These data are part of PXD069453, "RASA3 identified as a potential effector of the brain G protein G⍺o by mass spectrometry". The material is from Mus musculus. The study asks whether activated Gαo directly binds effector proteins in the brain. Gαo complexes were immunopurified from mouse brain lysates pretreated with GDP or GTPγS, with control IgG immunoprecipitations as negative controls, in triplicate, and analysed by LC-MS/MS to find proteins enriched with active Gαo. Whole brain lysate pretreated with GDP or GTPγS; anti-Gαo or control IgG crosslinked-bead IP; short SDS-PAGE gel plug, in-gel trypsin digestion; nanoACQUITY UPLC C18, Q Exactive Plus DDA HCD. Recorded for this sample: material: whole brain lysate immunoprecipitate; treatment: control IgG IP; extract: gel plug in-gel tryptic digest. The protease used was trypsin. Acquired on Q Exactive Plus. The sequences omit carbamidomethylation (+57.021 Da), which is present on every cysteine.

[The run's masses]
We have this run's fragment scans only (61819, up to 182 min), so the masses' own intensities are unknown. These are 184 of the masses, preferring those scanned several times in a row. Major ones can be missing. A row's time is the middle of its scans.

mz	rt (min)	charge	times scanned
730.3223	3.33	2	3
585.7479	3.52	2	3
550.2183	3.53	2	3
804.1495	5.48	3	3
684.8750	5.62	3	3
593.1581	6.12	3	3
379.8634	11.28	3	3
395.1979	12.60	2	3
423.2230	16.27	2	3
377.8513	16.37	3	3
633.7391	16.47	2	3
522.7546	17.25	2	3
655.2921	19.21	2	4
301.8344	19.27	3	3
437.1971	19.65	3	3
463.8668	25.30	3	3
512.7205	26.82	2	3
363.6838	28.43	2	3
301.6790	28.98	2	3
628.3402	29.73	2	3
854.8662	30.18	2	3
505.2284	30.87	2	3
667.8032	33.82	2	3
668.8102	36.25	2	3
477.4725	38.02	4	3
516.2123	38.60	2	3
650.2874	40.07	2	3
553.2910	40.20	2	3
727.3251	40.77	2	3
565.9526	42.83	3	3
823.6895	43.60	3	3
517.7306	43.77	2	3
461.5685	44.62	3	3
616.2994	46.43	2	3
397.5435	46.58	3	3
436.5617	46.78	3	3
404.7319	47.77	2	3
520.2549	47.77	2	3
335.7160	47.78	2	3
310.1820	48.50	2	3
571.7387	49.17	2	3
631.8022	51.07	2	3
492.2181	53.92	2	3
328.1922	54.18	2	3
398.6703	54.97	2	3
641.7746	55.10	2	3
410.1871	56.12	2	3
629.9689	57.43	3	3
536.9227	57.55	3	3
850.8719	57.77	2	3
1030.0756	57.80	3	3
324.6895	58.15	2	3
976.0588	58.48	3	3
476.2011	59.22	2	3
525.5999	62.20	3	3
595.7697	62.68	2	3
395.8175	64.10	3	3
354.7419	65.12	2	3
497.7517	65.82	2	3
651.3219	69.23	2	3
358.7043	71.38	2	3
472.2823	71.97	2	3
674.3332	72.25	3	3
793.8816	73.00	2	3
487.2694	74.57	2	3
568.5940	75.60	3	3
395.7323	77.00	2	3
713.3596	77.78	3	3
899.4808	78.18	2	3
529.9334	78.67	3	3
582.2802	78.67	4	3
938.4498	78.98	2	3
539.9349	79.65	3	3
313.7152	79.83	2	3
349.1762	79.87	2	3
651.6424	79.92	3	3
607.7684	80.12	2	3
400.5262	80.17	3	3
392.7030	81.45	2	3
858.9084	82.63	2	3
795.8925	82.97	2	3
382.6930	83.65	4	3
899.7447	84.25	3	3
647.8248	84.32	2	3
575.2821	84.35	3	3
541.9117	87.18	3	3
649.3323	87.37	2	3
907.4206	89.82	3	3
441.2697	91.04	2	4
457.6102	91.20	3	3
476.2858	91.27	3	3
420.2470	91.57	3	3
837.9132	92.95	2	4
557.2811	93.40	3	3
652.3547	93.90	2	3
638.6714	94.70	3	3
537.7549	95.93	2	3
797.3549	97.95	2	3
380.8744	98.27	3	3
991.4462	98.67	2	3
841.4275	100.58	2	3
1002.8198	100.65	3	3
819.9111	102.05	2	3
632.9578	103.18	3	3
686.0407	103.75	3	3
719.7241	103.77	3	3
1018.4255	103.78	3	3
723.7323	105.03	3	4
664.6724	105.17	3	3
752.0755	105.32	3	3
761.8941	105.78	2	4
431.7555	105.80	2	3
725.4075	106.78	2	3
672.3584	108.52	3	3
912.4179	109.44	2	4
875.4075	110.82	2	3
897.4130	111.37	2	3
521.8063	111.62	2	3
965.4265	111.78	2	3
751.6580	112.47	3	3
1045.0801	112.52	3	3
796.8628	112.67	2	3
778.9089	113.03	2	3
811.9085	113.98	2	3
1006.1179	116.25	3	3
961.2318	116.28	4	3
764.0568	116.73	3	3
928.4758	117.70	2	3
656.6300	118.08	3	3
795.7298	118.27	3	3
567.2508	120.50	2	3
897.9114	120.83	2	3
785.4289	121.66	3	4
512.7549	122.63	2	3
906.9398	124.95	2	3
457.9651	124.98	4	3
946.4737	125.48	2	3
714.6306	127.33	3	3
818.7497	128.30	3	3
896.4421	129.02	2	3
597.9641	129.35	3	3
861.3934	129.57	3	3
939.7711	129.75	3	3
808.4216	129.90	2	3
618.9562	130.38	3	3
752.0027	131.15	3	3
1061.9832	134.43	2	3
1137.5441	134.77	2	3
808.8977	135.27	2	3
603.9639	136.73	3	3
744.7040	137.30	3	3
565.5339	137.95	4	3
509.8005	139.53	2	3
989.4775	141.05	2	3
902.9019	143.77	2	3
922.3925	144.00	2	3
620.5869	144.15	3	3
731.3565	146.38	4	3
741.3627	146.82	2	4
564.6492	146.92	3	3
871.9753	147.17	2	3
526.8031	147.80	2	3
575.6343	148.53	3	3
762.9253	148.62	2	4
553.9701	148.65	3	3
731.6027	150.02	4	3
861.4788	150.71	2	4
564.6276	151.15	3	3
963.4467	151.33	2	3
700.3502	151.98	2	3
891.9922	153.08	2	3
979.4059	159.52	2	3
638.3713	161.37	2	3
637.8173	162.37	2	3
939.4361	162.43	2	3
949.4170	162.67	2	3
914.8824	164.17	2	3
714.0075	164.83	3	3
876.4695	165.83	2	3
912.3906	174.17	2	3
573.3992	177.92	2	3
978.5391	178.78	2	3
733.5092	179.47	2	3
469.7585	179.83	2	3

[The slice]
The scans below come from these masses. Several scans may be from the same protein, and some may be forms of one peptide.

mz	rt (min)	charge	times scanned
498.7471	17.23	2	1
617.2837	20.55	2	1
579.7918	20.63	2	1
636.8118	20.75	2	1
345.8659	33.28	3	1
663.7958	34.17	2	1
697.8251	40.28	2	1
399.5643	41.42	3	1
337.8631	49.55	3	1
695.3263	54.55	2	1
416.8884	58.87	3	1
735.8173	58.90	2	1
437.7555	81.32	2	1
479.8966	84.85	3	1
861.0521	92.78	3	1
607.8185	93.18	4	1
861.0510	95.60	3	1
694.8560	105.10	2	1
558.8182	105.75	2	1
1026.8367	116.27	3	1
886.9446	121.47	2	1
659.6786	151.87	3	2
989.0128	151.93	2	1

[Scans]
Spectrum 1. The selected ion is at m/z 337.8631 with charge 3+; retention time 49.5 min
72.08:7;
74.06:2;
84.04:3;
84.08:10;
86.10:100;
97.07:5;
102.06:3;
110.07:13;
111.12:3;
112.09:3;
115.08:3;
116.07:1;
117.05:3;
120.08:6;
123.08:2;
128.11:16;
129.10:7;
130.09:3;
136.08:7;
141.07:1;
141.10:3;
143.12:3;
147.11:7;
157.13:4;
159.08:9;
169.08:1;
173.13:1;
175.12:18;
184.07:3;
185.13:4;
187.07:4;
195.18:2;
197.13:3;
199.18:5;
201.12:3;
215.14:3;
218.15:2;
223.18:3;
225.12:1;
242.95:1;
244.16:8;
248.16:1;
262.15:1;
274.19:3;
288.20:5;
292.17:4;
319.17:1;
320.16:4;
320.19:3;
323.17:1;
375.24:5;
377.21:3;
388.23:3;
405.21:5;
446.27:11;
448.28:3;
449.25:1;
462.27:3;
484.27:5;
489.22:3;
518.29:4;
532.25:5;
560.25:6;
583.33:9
Proposed sequence: LGSGLHGTLR via the M+1 peak [firm, 98%]
Protein: HECT domain E3 ubiquitin protein ligase 4 (Hectd4, E9Q2E4)
Annotated peaks: 86.10 -> immonium L/I | 175.12 -> y(1) | 110.07 -> immonium H | 446.27 -> y(4) | 159.08 -> internal-GT | 583.33 -> y(5) | 288.20 -> y(2) | 292.17 -> y(5)^2 | 197.13 -> internal-TL-H2O | 143.12 -> a(2) | 112.09 -> immonium R-NH3 | 215.14 -> internal-TL | 74.06 -> immonium T | 141.07 -> internal-GT-H2O | 449.25 -> y(9)^2

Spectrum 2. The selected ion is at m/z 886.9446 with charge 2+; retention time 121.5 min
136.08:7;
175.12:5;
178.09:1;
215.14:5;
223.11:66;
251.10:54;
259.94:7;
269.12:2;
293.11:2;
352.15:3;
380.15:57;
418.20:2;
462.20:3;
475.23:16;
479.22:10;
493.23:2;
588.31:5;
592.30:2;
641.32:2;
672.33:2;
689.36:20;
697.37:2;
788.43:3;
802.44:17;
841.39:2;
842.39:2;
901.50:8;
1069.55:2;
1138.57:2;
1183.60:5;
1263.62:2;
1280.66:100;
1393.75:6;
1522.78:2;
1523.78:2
Proposed sequence: unknown

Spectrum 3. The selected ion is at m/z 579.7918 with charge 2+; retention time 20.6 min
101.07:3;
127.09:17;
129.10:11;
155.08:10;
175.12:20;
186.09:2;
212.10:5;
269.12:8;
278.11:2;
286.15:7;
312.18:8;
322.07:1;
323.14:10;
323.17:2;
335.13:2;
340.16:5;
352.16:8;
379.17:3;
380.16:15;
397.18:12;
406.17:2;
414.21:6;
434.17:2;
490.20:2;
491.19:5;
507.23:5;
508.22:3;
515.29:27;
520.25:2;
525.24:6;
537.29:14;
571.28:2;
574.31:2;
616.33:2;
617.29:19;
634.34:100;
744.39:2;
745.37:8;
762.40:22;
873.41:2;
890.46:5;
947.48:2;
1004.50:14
Proposed sequence: GPGGQQPPQHR [firm, 99%]
Protein: Neurabin-2 (Ppp1r9b, Q6R891)
Annotated peaks: 634.34 -> y(5) | 762.40 -> y(6) | 175.12 -> y(1) | 127.09 -> a(2) | 380.16 -> b(5)-NH3 | 1004.50 -> y(9) | 537.29 -> y(4) | 397.18 -> b(5) | 155.08 -> b(2) | 745.37 -> y(6)-NH3 | 269.12 -> b(4) | 312.18 -> y(2) | 525.24 -> b(6) | 507.23 -> b(6)-H2O | 340.16 -> internal-PGGQ | 890.46 -> y(7) | 212.10 -> b(3) | 508.22 -> b(6)-NH3 | 379.17 -> b(5)-H2O | 101.07 -> immonium Q | 947.48 -> y(8) | 323.17 -> internal-QPP | 571.28 -> prec-NH3^2 | 186.09 -> internal-GQ

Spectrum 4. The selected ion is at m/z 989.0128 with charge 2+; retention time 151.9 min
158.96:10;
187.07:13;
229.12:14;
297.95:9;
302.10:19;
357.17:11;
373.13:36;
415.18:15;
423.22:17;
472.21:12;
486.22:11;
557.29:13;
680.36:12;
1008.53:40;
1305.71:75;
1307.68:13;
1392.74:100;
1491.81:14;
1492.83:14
Proposed sequence: LDADAVSPTVSQLSAVFEK [good, 90%]
Protein: Neurabin-2 (Ppp1r9b, Q6R891)
Annotated peaks: 1392.74 -> y(13) | 1305.71 -> y(12) | 1008.53 -> y(9) | 373.13 -> internal-DADA | 302.10 -> internal-DAD | 423.22 -> y(3) | 415.18 -> b(4) | 229.12 -> b(2) | 1491.81 -> y(14) | 187.07 -> internal-DA | 680.36 -> y(6) | 486.22 -> b(5) | 357.17 -> internal-ADAV

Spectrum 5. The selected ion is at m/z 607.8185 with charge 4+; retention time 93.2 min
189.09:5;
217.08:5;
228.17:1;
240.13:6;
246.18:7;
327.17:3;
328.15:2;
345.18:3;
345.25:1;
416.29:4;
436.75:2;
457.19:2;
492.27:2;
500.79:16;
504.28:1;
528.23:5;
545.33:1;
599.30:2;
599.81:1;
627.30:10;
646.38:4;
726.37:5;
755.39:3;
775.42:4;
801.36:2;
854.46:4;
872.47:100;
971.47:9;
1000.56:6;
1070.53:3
Proposed sequence: no confident match

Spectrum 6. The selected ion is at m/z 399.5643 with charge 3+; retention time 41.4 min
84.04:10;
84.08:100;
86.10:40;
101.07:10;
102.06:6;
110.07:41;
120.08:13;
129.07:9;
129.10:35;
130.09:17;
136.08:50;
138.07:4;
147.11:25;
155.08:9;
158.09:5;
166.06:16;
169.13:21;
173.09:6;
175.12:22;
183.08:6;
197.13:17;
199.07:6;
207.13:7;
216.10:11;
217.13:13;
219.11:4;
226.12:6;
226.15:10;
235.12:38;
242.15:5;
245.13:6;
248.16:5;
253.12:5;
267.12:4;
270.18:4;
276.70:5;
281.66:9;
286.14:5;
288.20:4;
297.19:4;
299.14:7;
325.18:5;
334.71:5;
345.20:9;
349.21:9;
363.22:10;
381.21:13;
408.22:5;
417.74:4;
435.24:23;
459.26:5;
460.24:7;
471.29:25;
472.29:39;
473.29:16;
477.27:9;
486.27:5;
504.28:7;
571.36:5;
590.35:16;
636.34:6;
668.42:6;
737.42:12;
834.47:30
Proposed sequence: KPHPFLQTTK [firm, 99%]
Protein: Rho GTPase-activating protein 39 (Arhgap39, P59281)
Annotated peaks: 84.08 -> immonium K-NH3 | 110.07 -> immonium H | 86.10 -> immonium L/I | 129.10 -> y(1)-H2O | 834.47 -> y(7) | 147.11 -> y(1) | 130.09 -> y(1)-NH3 | 590.35 -> y(5) | 120.08 -> immonium F | 737.42 -> y(6) | 84.04 -> immonium Q-NH3 | 101.07 -> immonium Q | 226.15 -> b(2) | 363.22 -> b(3) | 349.21 -> y(3) | 477.27 -> y(4) | 460.24 -> y(4)-NH3 | 459.26 -> y(4)-H2O | 248.16 -> y(2) | 486.27 -> y(8)^2 | 417.74 -> y(7)^2

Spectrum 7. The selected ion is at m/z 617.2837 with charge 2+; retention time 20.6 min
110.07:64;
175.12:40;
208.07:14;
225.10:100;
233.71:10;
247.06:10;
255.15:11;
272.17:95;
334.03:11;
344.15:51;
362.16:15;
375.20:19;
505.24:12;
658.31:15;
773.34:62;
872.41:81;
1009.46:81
Proposed sequence: SHHVDEQEPR [firm, 99%]
Protein: Rho GTPase-activating protein 39 (Arhgap39, P59281)
Annotated peaks: 225.10 -> b(2) | 272.17 -> y(2) | 1009.46 -> y(8) | 872.41 -> y(7) | 110.07 -> immonium H | 773.34 -> y(6) | 344.15 -> b(3)-H2O | 175.12 -> y(1) | 362.16 -> b(3) | 658.31 -> y(5) | 505.24 -> y(8)^2 | 255.15 -> y(2)-NH3

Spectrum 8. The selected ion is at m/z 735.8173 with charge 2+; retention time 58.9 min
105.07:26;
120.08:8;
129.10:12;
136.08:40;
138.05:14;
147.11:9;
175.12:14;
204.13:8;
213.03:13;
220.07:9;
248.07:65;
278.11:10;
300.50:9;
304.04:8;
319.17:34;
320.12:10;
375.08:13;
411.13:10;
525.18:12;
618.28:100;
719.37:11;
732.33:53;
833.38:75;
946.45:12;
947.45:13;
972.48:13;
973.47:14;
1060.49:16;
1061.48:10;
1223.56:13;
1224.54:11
Proposed sequence: SCYNLTNPSDSGR [firm, 99%]
Protein: Tetratricopeptide repeat protein 7B (Ttc7b, E9Q6P5)
Annotated peaks: 618.28 -> y(6) | 833.38 -> y(8) | 248.07 -> b(2) | 732.33 -> y(7) | 136.08 -> immonium Y | 319.17 -> y(3) | 1060.49 -> y(10) | 175.12 -> y(1) | 947.45 -> y(9) M+1 | 1223.56 -> y(11) | 525.18 -> b(4) | 946.45 -> y(9) | 411.13 -> b(3) | 278.11 -> internal-YN | 220.07 -> a(2)

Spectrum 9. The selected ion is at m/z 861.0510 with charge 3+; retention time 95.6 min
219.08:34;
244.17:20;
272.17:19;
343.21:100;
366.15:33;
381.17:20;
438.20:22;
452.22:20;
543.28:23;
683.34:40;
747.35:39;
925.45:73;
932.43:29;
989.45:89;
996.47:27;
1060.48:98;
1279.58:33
Proposed sequence: SMFLQM(ox)GTTAGPPGEAGGGAGM(ox)AEAPR [good, 90%]
Protein: Neurabin-2 (Ppp1r9b, Q6R891)
Annotated peaks: 343.21 -> y(3) | 1060.48 -> y(12) | 989.45 -> y(11) | 683.34 -> y(7)-CH4SO | 747.35 -> y(7) | 219.08 -> b(2) | 366.15 -> b(3) | 932.43 -> y(10) | 543.28 -> y(5) | 438.20 -> y(9)^2 | 381.17 -> internal-PPGE | 272.17 -> y(2)

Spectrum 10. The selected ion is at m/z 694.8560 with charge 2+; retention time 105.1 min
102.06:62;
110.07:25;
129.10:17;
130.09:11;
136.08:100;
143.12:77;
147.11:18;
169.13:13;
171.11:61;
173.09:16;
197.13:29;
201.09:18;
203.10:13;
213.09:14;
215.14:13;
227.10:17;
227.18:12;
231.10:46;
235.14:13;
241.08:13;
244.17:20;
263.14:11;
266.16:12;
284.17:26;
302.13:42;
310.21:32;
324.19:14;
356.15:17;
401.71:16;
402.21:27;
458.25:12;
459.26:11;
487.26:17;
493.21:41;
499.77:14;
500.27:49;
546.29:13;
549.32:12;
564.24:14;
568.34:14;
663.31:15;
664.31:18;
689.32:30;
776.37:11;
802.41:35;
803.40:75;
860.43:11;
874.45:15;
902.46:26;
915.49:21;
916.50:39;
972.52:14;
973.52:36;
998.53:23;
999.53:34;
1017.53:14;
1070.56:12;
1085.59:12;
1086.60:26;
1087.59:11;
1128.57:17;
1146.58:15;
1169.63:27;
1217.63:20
Proposed sequence: (pyro)-QLVYVEQAGSSPK [firm, 99%]
Protein: Rho GTPase-activating protein 39 (Arhgap39, P59281)
Annotated peaks: 136.08 -> immonium Y | 803.40 -> y(8) | 102.06 -> immonium E | 197.13 -> a(2) | 902.46 -> y(9) | 244.17 -> y(2) | 147.11 -> y(1) | 129.10 -> y(1)-H2O | 487.26 -> b(4) | 1146.58 -> y(11)-H2O | 324.19 -> b(3) | 546.29 -> y(6) | 459.26 -> a(4) | 130.09 -> y(1)-NH3

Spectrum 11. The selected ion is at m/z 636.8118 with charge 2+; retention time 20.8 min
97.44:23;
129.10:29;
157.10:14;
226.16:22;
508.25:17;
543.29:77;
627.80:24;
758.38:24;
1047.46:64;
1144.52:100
Proposed sequence: KPSSDSQPSSPR [good, 90%]
Protein: Rho GTPase-activating protein 39 (Arhgap39, P59281)
Annotated peaks: 1144.52 -> y(11) | 543.29 -> y(5) | 1047.46 -> y(10) | 758.38 -> y(7) | 627.80 -> prec-H2O^2 | 226.16 -> b(2)

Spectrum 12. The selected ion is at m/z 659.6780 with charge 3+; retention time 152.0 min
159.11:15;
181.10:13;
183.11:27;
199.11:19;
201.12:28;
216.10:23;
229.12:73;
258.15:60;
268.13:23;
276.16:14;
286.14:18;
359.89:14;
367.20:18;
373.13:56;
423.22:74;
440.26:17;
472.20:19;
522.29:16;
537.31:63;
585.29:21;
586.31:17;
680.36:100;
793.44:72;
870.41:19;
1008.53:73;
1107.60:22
The same neutral mass as scan 4, in a different charge state and at about the same time. The peaks in common include scan 4's b(2), y(3), y(6) and y(9).
Proposed sequence: LDADAVSPTVSQLSAVFEK [firm, 99%]
Protein: Neurabin-2 (Ppp1r9b, Q6R891)
Annotated peaks: 680.36 -> y(6) | 423.22 -> y(3) | 229.12 -> b(2) | 1008.53 -> y(9) | 793.44 -> y(7) | 258.15 -> y(2)-H2O | 373.13 -> internal-DADA | 201.12 -> a(2) | 216.10 -> internal-SQ | 1107.60 -> y(10) | 585.29 -> b(6) | 870.41 -> b(9) | 199.11 -> internal-PT | 286.14 -> internal-DAV | 522.29 -> y(4) | 276.16 -> y(2) | 181.10 -> internal-PT-H2O

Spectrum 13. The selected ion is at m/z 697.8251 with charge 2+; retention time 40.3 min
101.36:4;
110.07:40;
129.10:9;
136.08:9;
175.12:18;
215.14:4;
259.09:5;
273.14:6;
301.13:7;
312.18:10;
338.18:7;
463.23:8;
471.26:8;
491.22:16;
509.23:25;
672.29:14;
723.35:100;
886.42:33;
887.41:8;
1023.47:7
Proposed sequence: EELHYPQGEHR [firm, 99%]
Protein: Reticulocalbin-2 (Rcn2, Q8BP92)
Annotated peaks: 723.35 -> y(6) | 110.07 -> immonium H | 886.42 -> y(7) | 509.23 -> b(4) | 175.12 -> y(1) | 491.22 -> b(4)-H2O | 672.29 -> b(5) | 312.18 -> y(2) | 136.08 -> immonium Y | 1023.47 -> y(8) | 301.13 -> internal-HY | 273.14 -> internal-HY-CO | 259.09 -> b(2)

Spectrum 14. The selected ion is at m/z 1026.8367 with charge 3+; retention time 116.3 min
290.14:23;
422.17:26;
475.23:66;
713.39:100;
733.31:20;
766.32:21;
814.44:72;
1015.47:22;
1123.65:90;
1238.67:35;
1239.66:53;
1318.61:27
Proposed sequence: NSM(ox)SSLPTHSTTSSYQLDPLVTPVGPTSR via the M+2 peak [tentative, 50%]; NSMSSLP(ox)THSTTSSYQLDPLVTPVGPTSR via the M+2 peak [speculative, 5%]; other [tentative, 45%]
Protein: Leucine zipper putative tumor suppressor 1 (Lzts1, P60853), if the peptide is right
Annotated peaks under the best match: 713.39 -> y(7) | 1123.65 -> y(11) | 814.44 -> y(8) | 1239.66 -> y(12) M+1 | 1238.67 -> y(12) | 733.31 -> b(7)

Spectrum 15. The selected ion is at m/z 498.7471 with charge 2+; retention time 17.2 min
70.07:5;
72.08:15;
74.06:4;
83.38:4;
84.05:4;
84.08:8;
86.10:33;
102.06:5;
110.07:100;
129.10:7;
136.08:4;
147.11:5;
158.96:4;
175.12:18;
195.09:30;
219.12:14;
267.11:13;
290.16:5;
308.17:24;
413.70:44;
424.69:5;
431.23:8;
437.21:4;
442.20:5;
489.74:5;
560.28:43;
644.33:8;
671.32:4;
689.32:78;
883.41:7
Proposed sequence: LGHEEQQR [firm, 99%]
Protein: Reticulocalbin-2 (Rcn2, Q8BP92)
Annotated peaks: 110.07 -> immonium H | 689.32 -> y(5) | 413.70 -> y(6)^2 | 560.28 -> y(4) | 86.10 -> immonium L/I | 195.09 -> internal-GH | 308.17 -> b(3) | 175.12 -> y(1) | 267.11 -> internal-HE | 431.23 -> y(3) | 883.41 -> y(7) | 442.20 -> y(7)^2 | 102.06 -> immonium E | 290.16 -> b(3)-H2O | 489.74 -> prec-H2O^2 | 84.05 -> immonium E-H2O | 437.21 -> b(4) | 671.32 -> y(5)-H2O

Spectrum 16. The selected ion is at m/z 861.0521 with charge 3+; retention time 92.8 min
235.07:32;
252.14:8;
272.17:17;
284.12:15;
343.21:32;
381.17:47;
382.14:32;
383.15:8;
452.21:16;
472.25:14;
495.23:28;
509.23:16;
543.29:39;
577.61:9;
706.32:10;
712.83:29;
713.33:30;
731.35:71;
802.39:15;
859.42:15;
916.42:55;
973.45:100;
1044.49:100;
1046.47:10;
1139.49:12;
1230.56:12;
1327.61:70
Same precursor as scan 9, but 3 min earlier. A modification may sit on another residue here, which would move the fragments between the two sites. The peaks in common include that scan's y(2), y(3) and y(5).
Proposed sequence: SM(ox)FLQM(ox)GTTAGPPGEAGGGAGMAEAPR [firm, 99%]
Protein: Neurabin-2 (Ppp1r9b, Q6R891)
Annotated peaks: 1044.49 -> y(12) | 973.45 -> y(11) | 731.35 -> y(7) | 1327.61 -> y(15) | 916.42 -> y(10) | 381.17 -> internal-PPGE | 543.29 -> y(5) | 235.07 -> b(2) | 343.21 -> y(3) | 382.14 -> b(3) | 713.33 -> y(7)-H2O | 712.83 -> y(16)^2 | 495.23 -> b(4) | 272.17 -> y(2) | 452.21 -> internal-PPGEA | 509.23 -> internal-PPGEAG | 284.12 -> internal-PGE | 859.42 -> y(9) | 802.39 -> y(8) | 472.25 -> y(4) | 1139.49 -> b(11)-H2O | 1230.56 -> y(14) | 706.32 -> b(6)-CH4SO | 252.14 -> internal-GPP

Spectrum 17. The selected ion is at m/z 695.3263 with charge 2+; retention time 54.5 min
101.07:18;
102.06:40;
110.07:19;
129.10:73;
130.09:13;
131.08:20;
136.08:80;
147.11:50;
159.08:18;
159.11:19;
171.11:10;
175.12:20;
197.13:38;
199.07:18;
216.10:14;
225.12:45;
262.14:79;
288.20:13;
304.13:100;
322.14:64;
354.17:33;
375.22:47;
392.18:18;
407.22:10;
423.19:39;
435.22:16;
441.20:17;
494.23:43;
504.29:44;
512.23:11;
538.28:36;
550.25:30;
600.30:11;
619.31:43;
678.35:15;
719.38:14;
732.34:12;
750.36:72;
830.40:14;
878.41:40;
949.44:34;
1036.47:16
Proposed sequence: (pyro)-QLESAQMDSNRK [firm, 99%]
Protein: Kinesin heavy chain isoform 5C (Kif5c, P28738)
Annotated peaks: 129.10 -> y(1)-H2O | 750.36 -> y(6) | 147.11 -> y(1) | 225.12 -> b(2) | 504.29 -> y(4) | 494.23 -> b(5)-H2O | 619.31 -> y(5) | 878.41 -> y(7) | 102.06 -> immonium E | 423.19 -> b(4)-H2O | 197.13 -> a(2) | 949.44 -> y(8) | 354.17 -> b(3) | 131.08 -> internal-SA-CO | 101.07 -> immonium Q | 159.08 -> internal-SA | 441.20 -> b(4) | 1036.47 -> y(9) | 130.09 -> y(1)-NH3 | 732.34 -> y(6)-H2O | 512.23 -> b(5)

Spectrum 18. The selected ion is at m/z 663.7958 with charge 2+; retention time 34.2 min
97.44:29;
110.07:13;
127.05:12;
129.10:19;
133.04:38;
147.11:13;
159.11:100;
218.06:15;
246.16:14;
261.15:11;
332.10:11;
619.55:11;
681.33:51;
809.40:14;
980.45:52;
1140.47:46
Proposed sequence: SVCGNQSNAYAR [good, 90%]
Protein: HECT domain E3 ubiquitin protein ligase 4 (Hectd4, E9Q2E4)
Annotated peaks: 159.11 -> a(2) | 980.45 -> y(9) | 681.33 -> y(6) | 1140.47 -> y(10) | 133.04 -> immonium C(cam) | 218.06 -> internal-CG | 809.40 -> y(7) | 246.16 -> y(2) | 332.10 -> internal-CGN

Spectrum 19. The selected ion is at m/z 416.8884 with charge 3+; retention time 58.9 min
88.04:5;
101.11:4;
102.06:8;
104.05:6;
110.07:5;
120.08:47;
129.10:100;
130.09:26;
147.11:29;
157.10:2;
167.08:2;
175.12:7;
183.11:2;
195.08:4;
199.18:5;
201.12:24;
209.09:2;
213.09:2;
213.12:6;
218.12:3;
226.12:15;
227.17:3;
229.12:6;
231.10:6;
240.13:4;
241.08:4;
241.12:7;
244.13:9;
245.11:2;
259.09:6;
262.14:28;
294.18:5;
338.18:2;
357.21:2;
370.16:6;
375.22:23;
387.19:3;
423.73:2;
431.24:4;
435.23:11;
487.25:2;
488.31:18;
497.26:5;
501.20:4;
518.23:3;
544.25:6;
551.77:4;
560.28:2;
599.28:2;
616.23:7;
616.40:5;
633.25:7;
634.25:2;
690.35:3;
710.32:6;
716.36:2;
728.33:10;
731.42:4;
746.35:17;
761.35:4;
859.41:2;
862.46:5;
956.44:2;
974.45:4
Proposed sequence: KEEMDKLLDK [firm, 99%]
Protein: Neurabin-2 (Ppp1r9b, Q6R891)
Annotated peaks: 129.10 -> y(1)-H2O | 147.11 -> y(1) | 262.14 -> y(2) | 130.09 -> y(1)-NH3 | 375.22 -> y(3) | 488.31 -> y(4) | 244.13 -> y(2)-H2O | 102.06 -> immonium E | 633.25 -> b(5) | 241.12 -> b(2)-NH3 | 104.05 -> immonium M | 370.16 -> b(3)-NH3 | 616.40 -> y(5) | 862.46 -> y(7) | 88.04 -> immonium D | 551.77 -> b(9)^2 | 240.13 -> b(2)-H2O | 501.20 -> b(4)-NH3 | 101.11 -> a(1) | 761.35 -> b(6) | 731.42 -> y(6) | 387.19 -> b(3) | 518.23 -> b(4) | 245.11 -> y(2)-NH3 | 357.21 -> y(3)-H2O | 487.25 -> y(8)-H2O^2

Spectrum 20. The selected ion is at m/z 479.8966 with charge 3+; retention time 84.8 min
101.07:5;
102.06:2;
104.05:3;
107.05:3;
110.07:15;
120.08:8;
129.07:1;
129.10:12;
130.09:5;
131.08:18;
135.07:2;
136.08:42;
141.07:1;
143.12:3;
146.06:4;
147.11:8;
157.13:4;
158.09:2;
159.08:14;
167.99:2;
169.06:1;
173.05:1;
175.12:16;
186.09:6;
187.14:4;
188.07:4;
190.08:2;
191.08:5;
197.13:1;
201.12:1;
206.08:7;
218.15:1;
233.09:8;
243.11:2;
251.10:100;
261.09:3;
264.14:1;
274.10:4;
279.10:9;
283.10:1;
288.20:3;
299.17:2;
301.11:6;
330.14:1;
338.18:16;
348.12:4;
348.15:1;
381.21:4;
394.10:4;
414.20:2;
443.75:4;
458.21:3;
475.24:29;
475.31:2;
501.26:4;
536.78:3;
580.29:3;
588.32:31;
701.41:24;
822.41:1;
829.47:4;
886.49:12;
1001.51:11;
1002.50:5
Proposed sequence: DYSADGQLLHYR [firm, 99%]
Protein: Rho GTPase-activating protein 39 (Arhgap39, P59281)
Annotated peaks: 251.10 -> a(2) | 136.08 -> immonium Y | 588.32 -> y(4) | 475.24 -> y(3) | 701.41 -> y(5) | 131.08 -> internal-SA-CO | 338.18 -> y(2) | 175.12 -> y(1) | 110.07 -> immonium H | 159.08 -> internal-SA | 886.49 -> y(7) | 1001.51 -> y(8) | 279.10 -> b(2) | 301.11 -> internal-DGQ | 186.09 -> internal-GQ | 101.07 -> immonium Q | 348.12 -> b(3)-H2O | 443.75 -> y(7)^2 | 274.10 -> internal-SAD | 501.26 -> y(8)^2 | 580.29 -> y(10)^2 | 536.78 -> y(9)^2 | 458.21 -> y(3)-NH3 | 261.09 -> b(2)-H2O | 414.20 -> internal-DGQL | 299.17 -> internal-GQL | 158.09 -> y(1)-NH3 | 141.07 -> internal-SA-H2O | 173.05 -> internal-DG

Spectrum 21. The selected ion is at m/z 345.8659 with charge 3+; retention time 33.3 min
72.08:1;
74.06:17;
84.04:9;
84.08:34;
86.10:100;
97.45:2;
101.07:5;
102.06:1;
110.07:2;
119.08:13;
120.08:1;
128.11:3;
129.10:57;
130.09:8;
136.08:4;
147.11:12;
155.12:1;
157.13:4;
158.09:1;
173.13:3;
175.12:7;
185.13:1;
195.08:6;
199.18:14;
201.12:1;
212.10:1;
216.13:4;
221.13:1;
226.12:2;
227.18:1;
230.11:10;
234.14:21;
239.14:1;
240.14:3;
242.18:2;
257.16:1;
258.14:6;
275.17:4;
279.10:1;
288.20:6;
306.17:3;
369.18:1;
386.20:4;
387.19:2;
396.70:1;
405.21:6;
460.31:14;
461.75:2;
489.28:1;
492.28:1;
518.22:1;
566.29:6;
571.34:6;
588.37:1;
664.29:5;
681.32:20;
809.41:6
Proposed sequence: LIKDYQQK [firm, 99%]
Protein: Neurabin-2 (Ppp1r9b, Q6R891)
Annotated peaks: 86.10 -> immonium L/I | 129.10 -> y(1)-H2O | 84.08 -> immonium K-NH3 | 681.32 -> y(5) | 74.06 -> y(1)^2 | 199.18 -> a(2) | 147.11 -> y(1) | 84.04 -> immonium Q-NH3 | 130.09 -> y(1)-NH3 | 405.21 -> y(6)^2 | 809.41 -> y(6) | 258.14 -> y(2)-NH3 | 566.29 -> y(4) | 101.07 -> immonium Q | 664.29 -> y(5)-NH3 | 386.20 -> y(3)-NH3 | 275.17 -> y(2) | 136.08 -> immonium Y | 242.18 -> internal-IK | 461.75 -> y(7)^2 | 396.70 -> y(6)-NH3^2 | 279.10 -> internal-DY | 227.18 -> b(2) | 257.16 -> y(2)-H2O

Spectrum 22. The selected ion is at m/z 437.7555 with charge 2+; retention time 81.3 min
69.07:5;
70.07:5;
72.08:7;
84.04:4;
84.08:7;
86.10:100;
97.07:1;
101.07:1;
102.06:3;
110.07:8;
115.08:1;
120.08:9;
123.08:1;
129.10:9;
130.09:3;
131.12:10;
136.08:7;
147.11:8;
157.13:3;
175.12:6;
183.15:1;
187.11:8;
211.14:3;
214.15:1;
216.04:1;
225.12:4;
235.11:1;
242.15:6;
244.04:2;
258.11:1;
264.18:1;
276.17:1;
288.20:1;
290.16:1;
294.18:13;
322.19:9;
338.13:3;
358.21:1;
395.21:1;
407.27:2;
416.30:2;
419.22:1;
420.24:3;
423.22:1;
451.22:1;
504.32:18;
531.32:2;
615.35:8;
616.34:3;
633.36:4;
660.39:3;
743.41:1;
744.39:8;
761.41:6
Proposed sequence: IQEPLFK [firm, 99%]
Protein: Serine/threonine-protein phosphatase 2A 56 kDa regulatory subunit beta isoform (Ppp2r5b, Q6PD28) (or a close relative)
Annotated peaks: 86.10 -> immonium L/I | 504.32 -> y(4) | 294.18 -> y(2) | 120.08 -> immonium F | 129.10 -> y(1)-H2O | 615.35 -> y(5)-H2O | 744.39 -> y(6)-NH3 | 147.11 -> y(1) | 84.08 -> immonium K-NH3 | 242.15 -> b(2) | 761.41 -> y(6) | 70.07 -> immonium P | 633.36 -> y(5) | 84.04 -> immonium E-H2O | 225.12 -> b(2)-NH3 | 102.06 -> immonium E | 130.09 -> y(1)-NH3 | 211.14 -> internal-PL | 407.27 -> y(3) | 258.11 -> internal-QE | 451.22 -> b(4)-NH3 | 743.41 -> y(6)-H2O | 214.15 -> a(2) | 101.07 -> immonium Q | 276.17 -> y(2)-H2O | 183.15 -> internal-PL-CO

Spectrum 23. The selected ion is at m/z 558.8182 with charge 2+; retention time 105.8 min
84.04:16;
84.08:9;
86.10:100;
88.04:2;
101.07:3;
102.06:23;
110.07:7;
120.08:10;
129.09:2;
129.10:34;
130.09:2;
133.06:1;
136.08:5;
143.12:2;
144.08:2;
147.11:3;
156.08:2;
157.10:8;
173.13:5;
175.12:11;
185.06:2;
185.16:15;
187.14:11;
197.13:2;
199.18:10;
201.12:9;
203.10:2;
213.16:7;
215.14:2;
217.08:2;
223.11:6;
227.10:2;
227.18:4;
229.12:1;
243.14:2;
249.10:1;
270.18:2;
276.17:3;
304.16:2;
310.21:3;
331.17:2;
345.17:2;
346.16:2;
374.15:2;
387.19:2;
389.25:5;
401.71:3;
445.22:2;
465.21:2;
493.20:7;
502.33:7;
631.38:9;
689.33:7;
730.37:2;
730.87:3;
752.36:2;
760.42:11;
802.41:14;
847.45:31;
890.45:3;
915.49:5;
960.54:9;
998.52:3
Proposed sequence: GVLSEELLTR [firm, 99%]
Protein: Spermatogenesis-associated protein 2-like protein (Spata2l, Q8BNN1)
Annotated peaks: 86.10 -> immonium L/I | 129.10 -> a(2) | 847.45 -> y(7) | 102.06 -> immonium E | 84.04 -> immonium E-H2O | 185.16 -> internal-VL-CO | 187.14 -> internal-LT-CO | 175.12 -> y(1) | 760.42 -> y(6) | 199.18 -> internal-LL-CO | 631.38 -> y(5) | 960.54 -> y(8) | 201.12 -> internal-LS | 157.10 -> b(2) | 213.16 -> internal-VL | 502.33 -> y(4) | 389.25 -> y(3) | 173.13 -> internal-LS-CO | 227.18 -> internal-LL | 276.17 -> y(2) | 197.13 -> internal-LT-H2O | 215.14 -> internal-LT | 217.08 -> internal-SE | 270.18 -> b(3) | 243.14 -> internal-EL

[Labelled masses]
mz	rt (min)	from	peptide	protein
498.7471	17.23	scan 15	LGHEEQQR	Rcn2
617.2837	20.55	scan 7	SHHVDEQEPR	Arhgap39
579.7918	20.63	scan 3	GPGGQQPPQHR	Ppp1r9b
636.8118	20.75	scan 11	KPSSDSQPSSPR	Arhgap39
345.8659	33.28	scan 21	LIKDYQQK	Ppp1r9b
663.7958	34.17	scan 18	SVCGNQSNAYAR	Hectd4
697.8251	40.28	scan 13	EELHYPQGEHR	Rcn2
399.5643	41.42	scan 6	KPHPFLQTTK	Arhgap39
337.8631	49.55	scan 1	LGSGLHGTLR via the M+1 peak	Hectd4
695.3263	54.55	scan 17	(pyro)-QLESAQMDSNRK	Kif5c
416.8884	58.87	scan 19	KEEMDKLLDK	Ppp1r9b
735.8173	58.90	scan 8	SCYNLTNPSDSGR	Ttc7b
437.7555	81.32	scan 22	IQEPLFK	Ppp2r5b (or a close relative)
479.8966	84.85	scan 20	DYSADGQLLHYR	Arhgap39
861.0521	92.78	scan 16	SM(ox)FLQM(ox)GTTAGPPGEAGGGAGMAEAPR	Ppp1r9b
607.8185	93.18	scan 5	unknown	-
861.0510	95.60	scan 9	SMFLQM(ox)GTTAGPPGEAGGGAGM(ox)AEAPR	Ppp1r9b
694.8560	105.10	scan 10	(pyro)-QLVYVEQAGSSPK	Arhgap39
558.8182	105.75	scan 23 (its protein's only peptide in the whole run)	GVLSEELLTR	Spata2l (rests on one peptide)
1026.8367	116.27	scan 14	NSM(ox)SSLPTHSTTSSYQLDPLVTPVGPTSR via the M+2 peak (uncertain)	Lzts1, if the peptide is right
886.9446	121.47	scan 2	unknown	-
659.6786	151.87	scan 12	LDADAVSPTVSQLSAVFEK	Ppp1r9b
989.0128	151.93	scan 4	LDADAVSPTVSQLSAVFEK	Ppp1r9b

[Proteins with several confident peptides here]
- Scans 1 and 18: 2 peptides of HECT domain E3 ubiquitin protein ligase 4 (Hectd4, E9Q2E4). These scans cover residues 80-91 and 336-345 of its 4418 residues.
- Scans 3, 4, 9, 12, 16, 19 and 21: 5 peptides of Neurabin-2 (Ppp1r9b, Q6R891). These scans cover residues 59-85, 199-217, 271-281, 761-768 and 791-800 of its 817 residues.
- Scans 6, 7, 10, 11 and 20: 5 peptides of Rho GTPase-activating protein 39 (Arhgap39, P59281). These scans cover residues 11-20, 184-195, 290-301, 348-357 and 393-405 of its 1107 residues.
- Scans 13 and 15: 2 peptides of Reticulocalbin-2 (Rcn2, Q8BP92). These scans cover residues 29-39 and 60-67 of its 320 residues.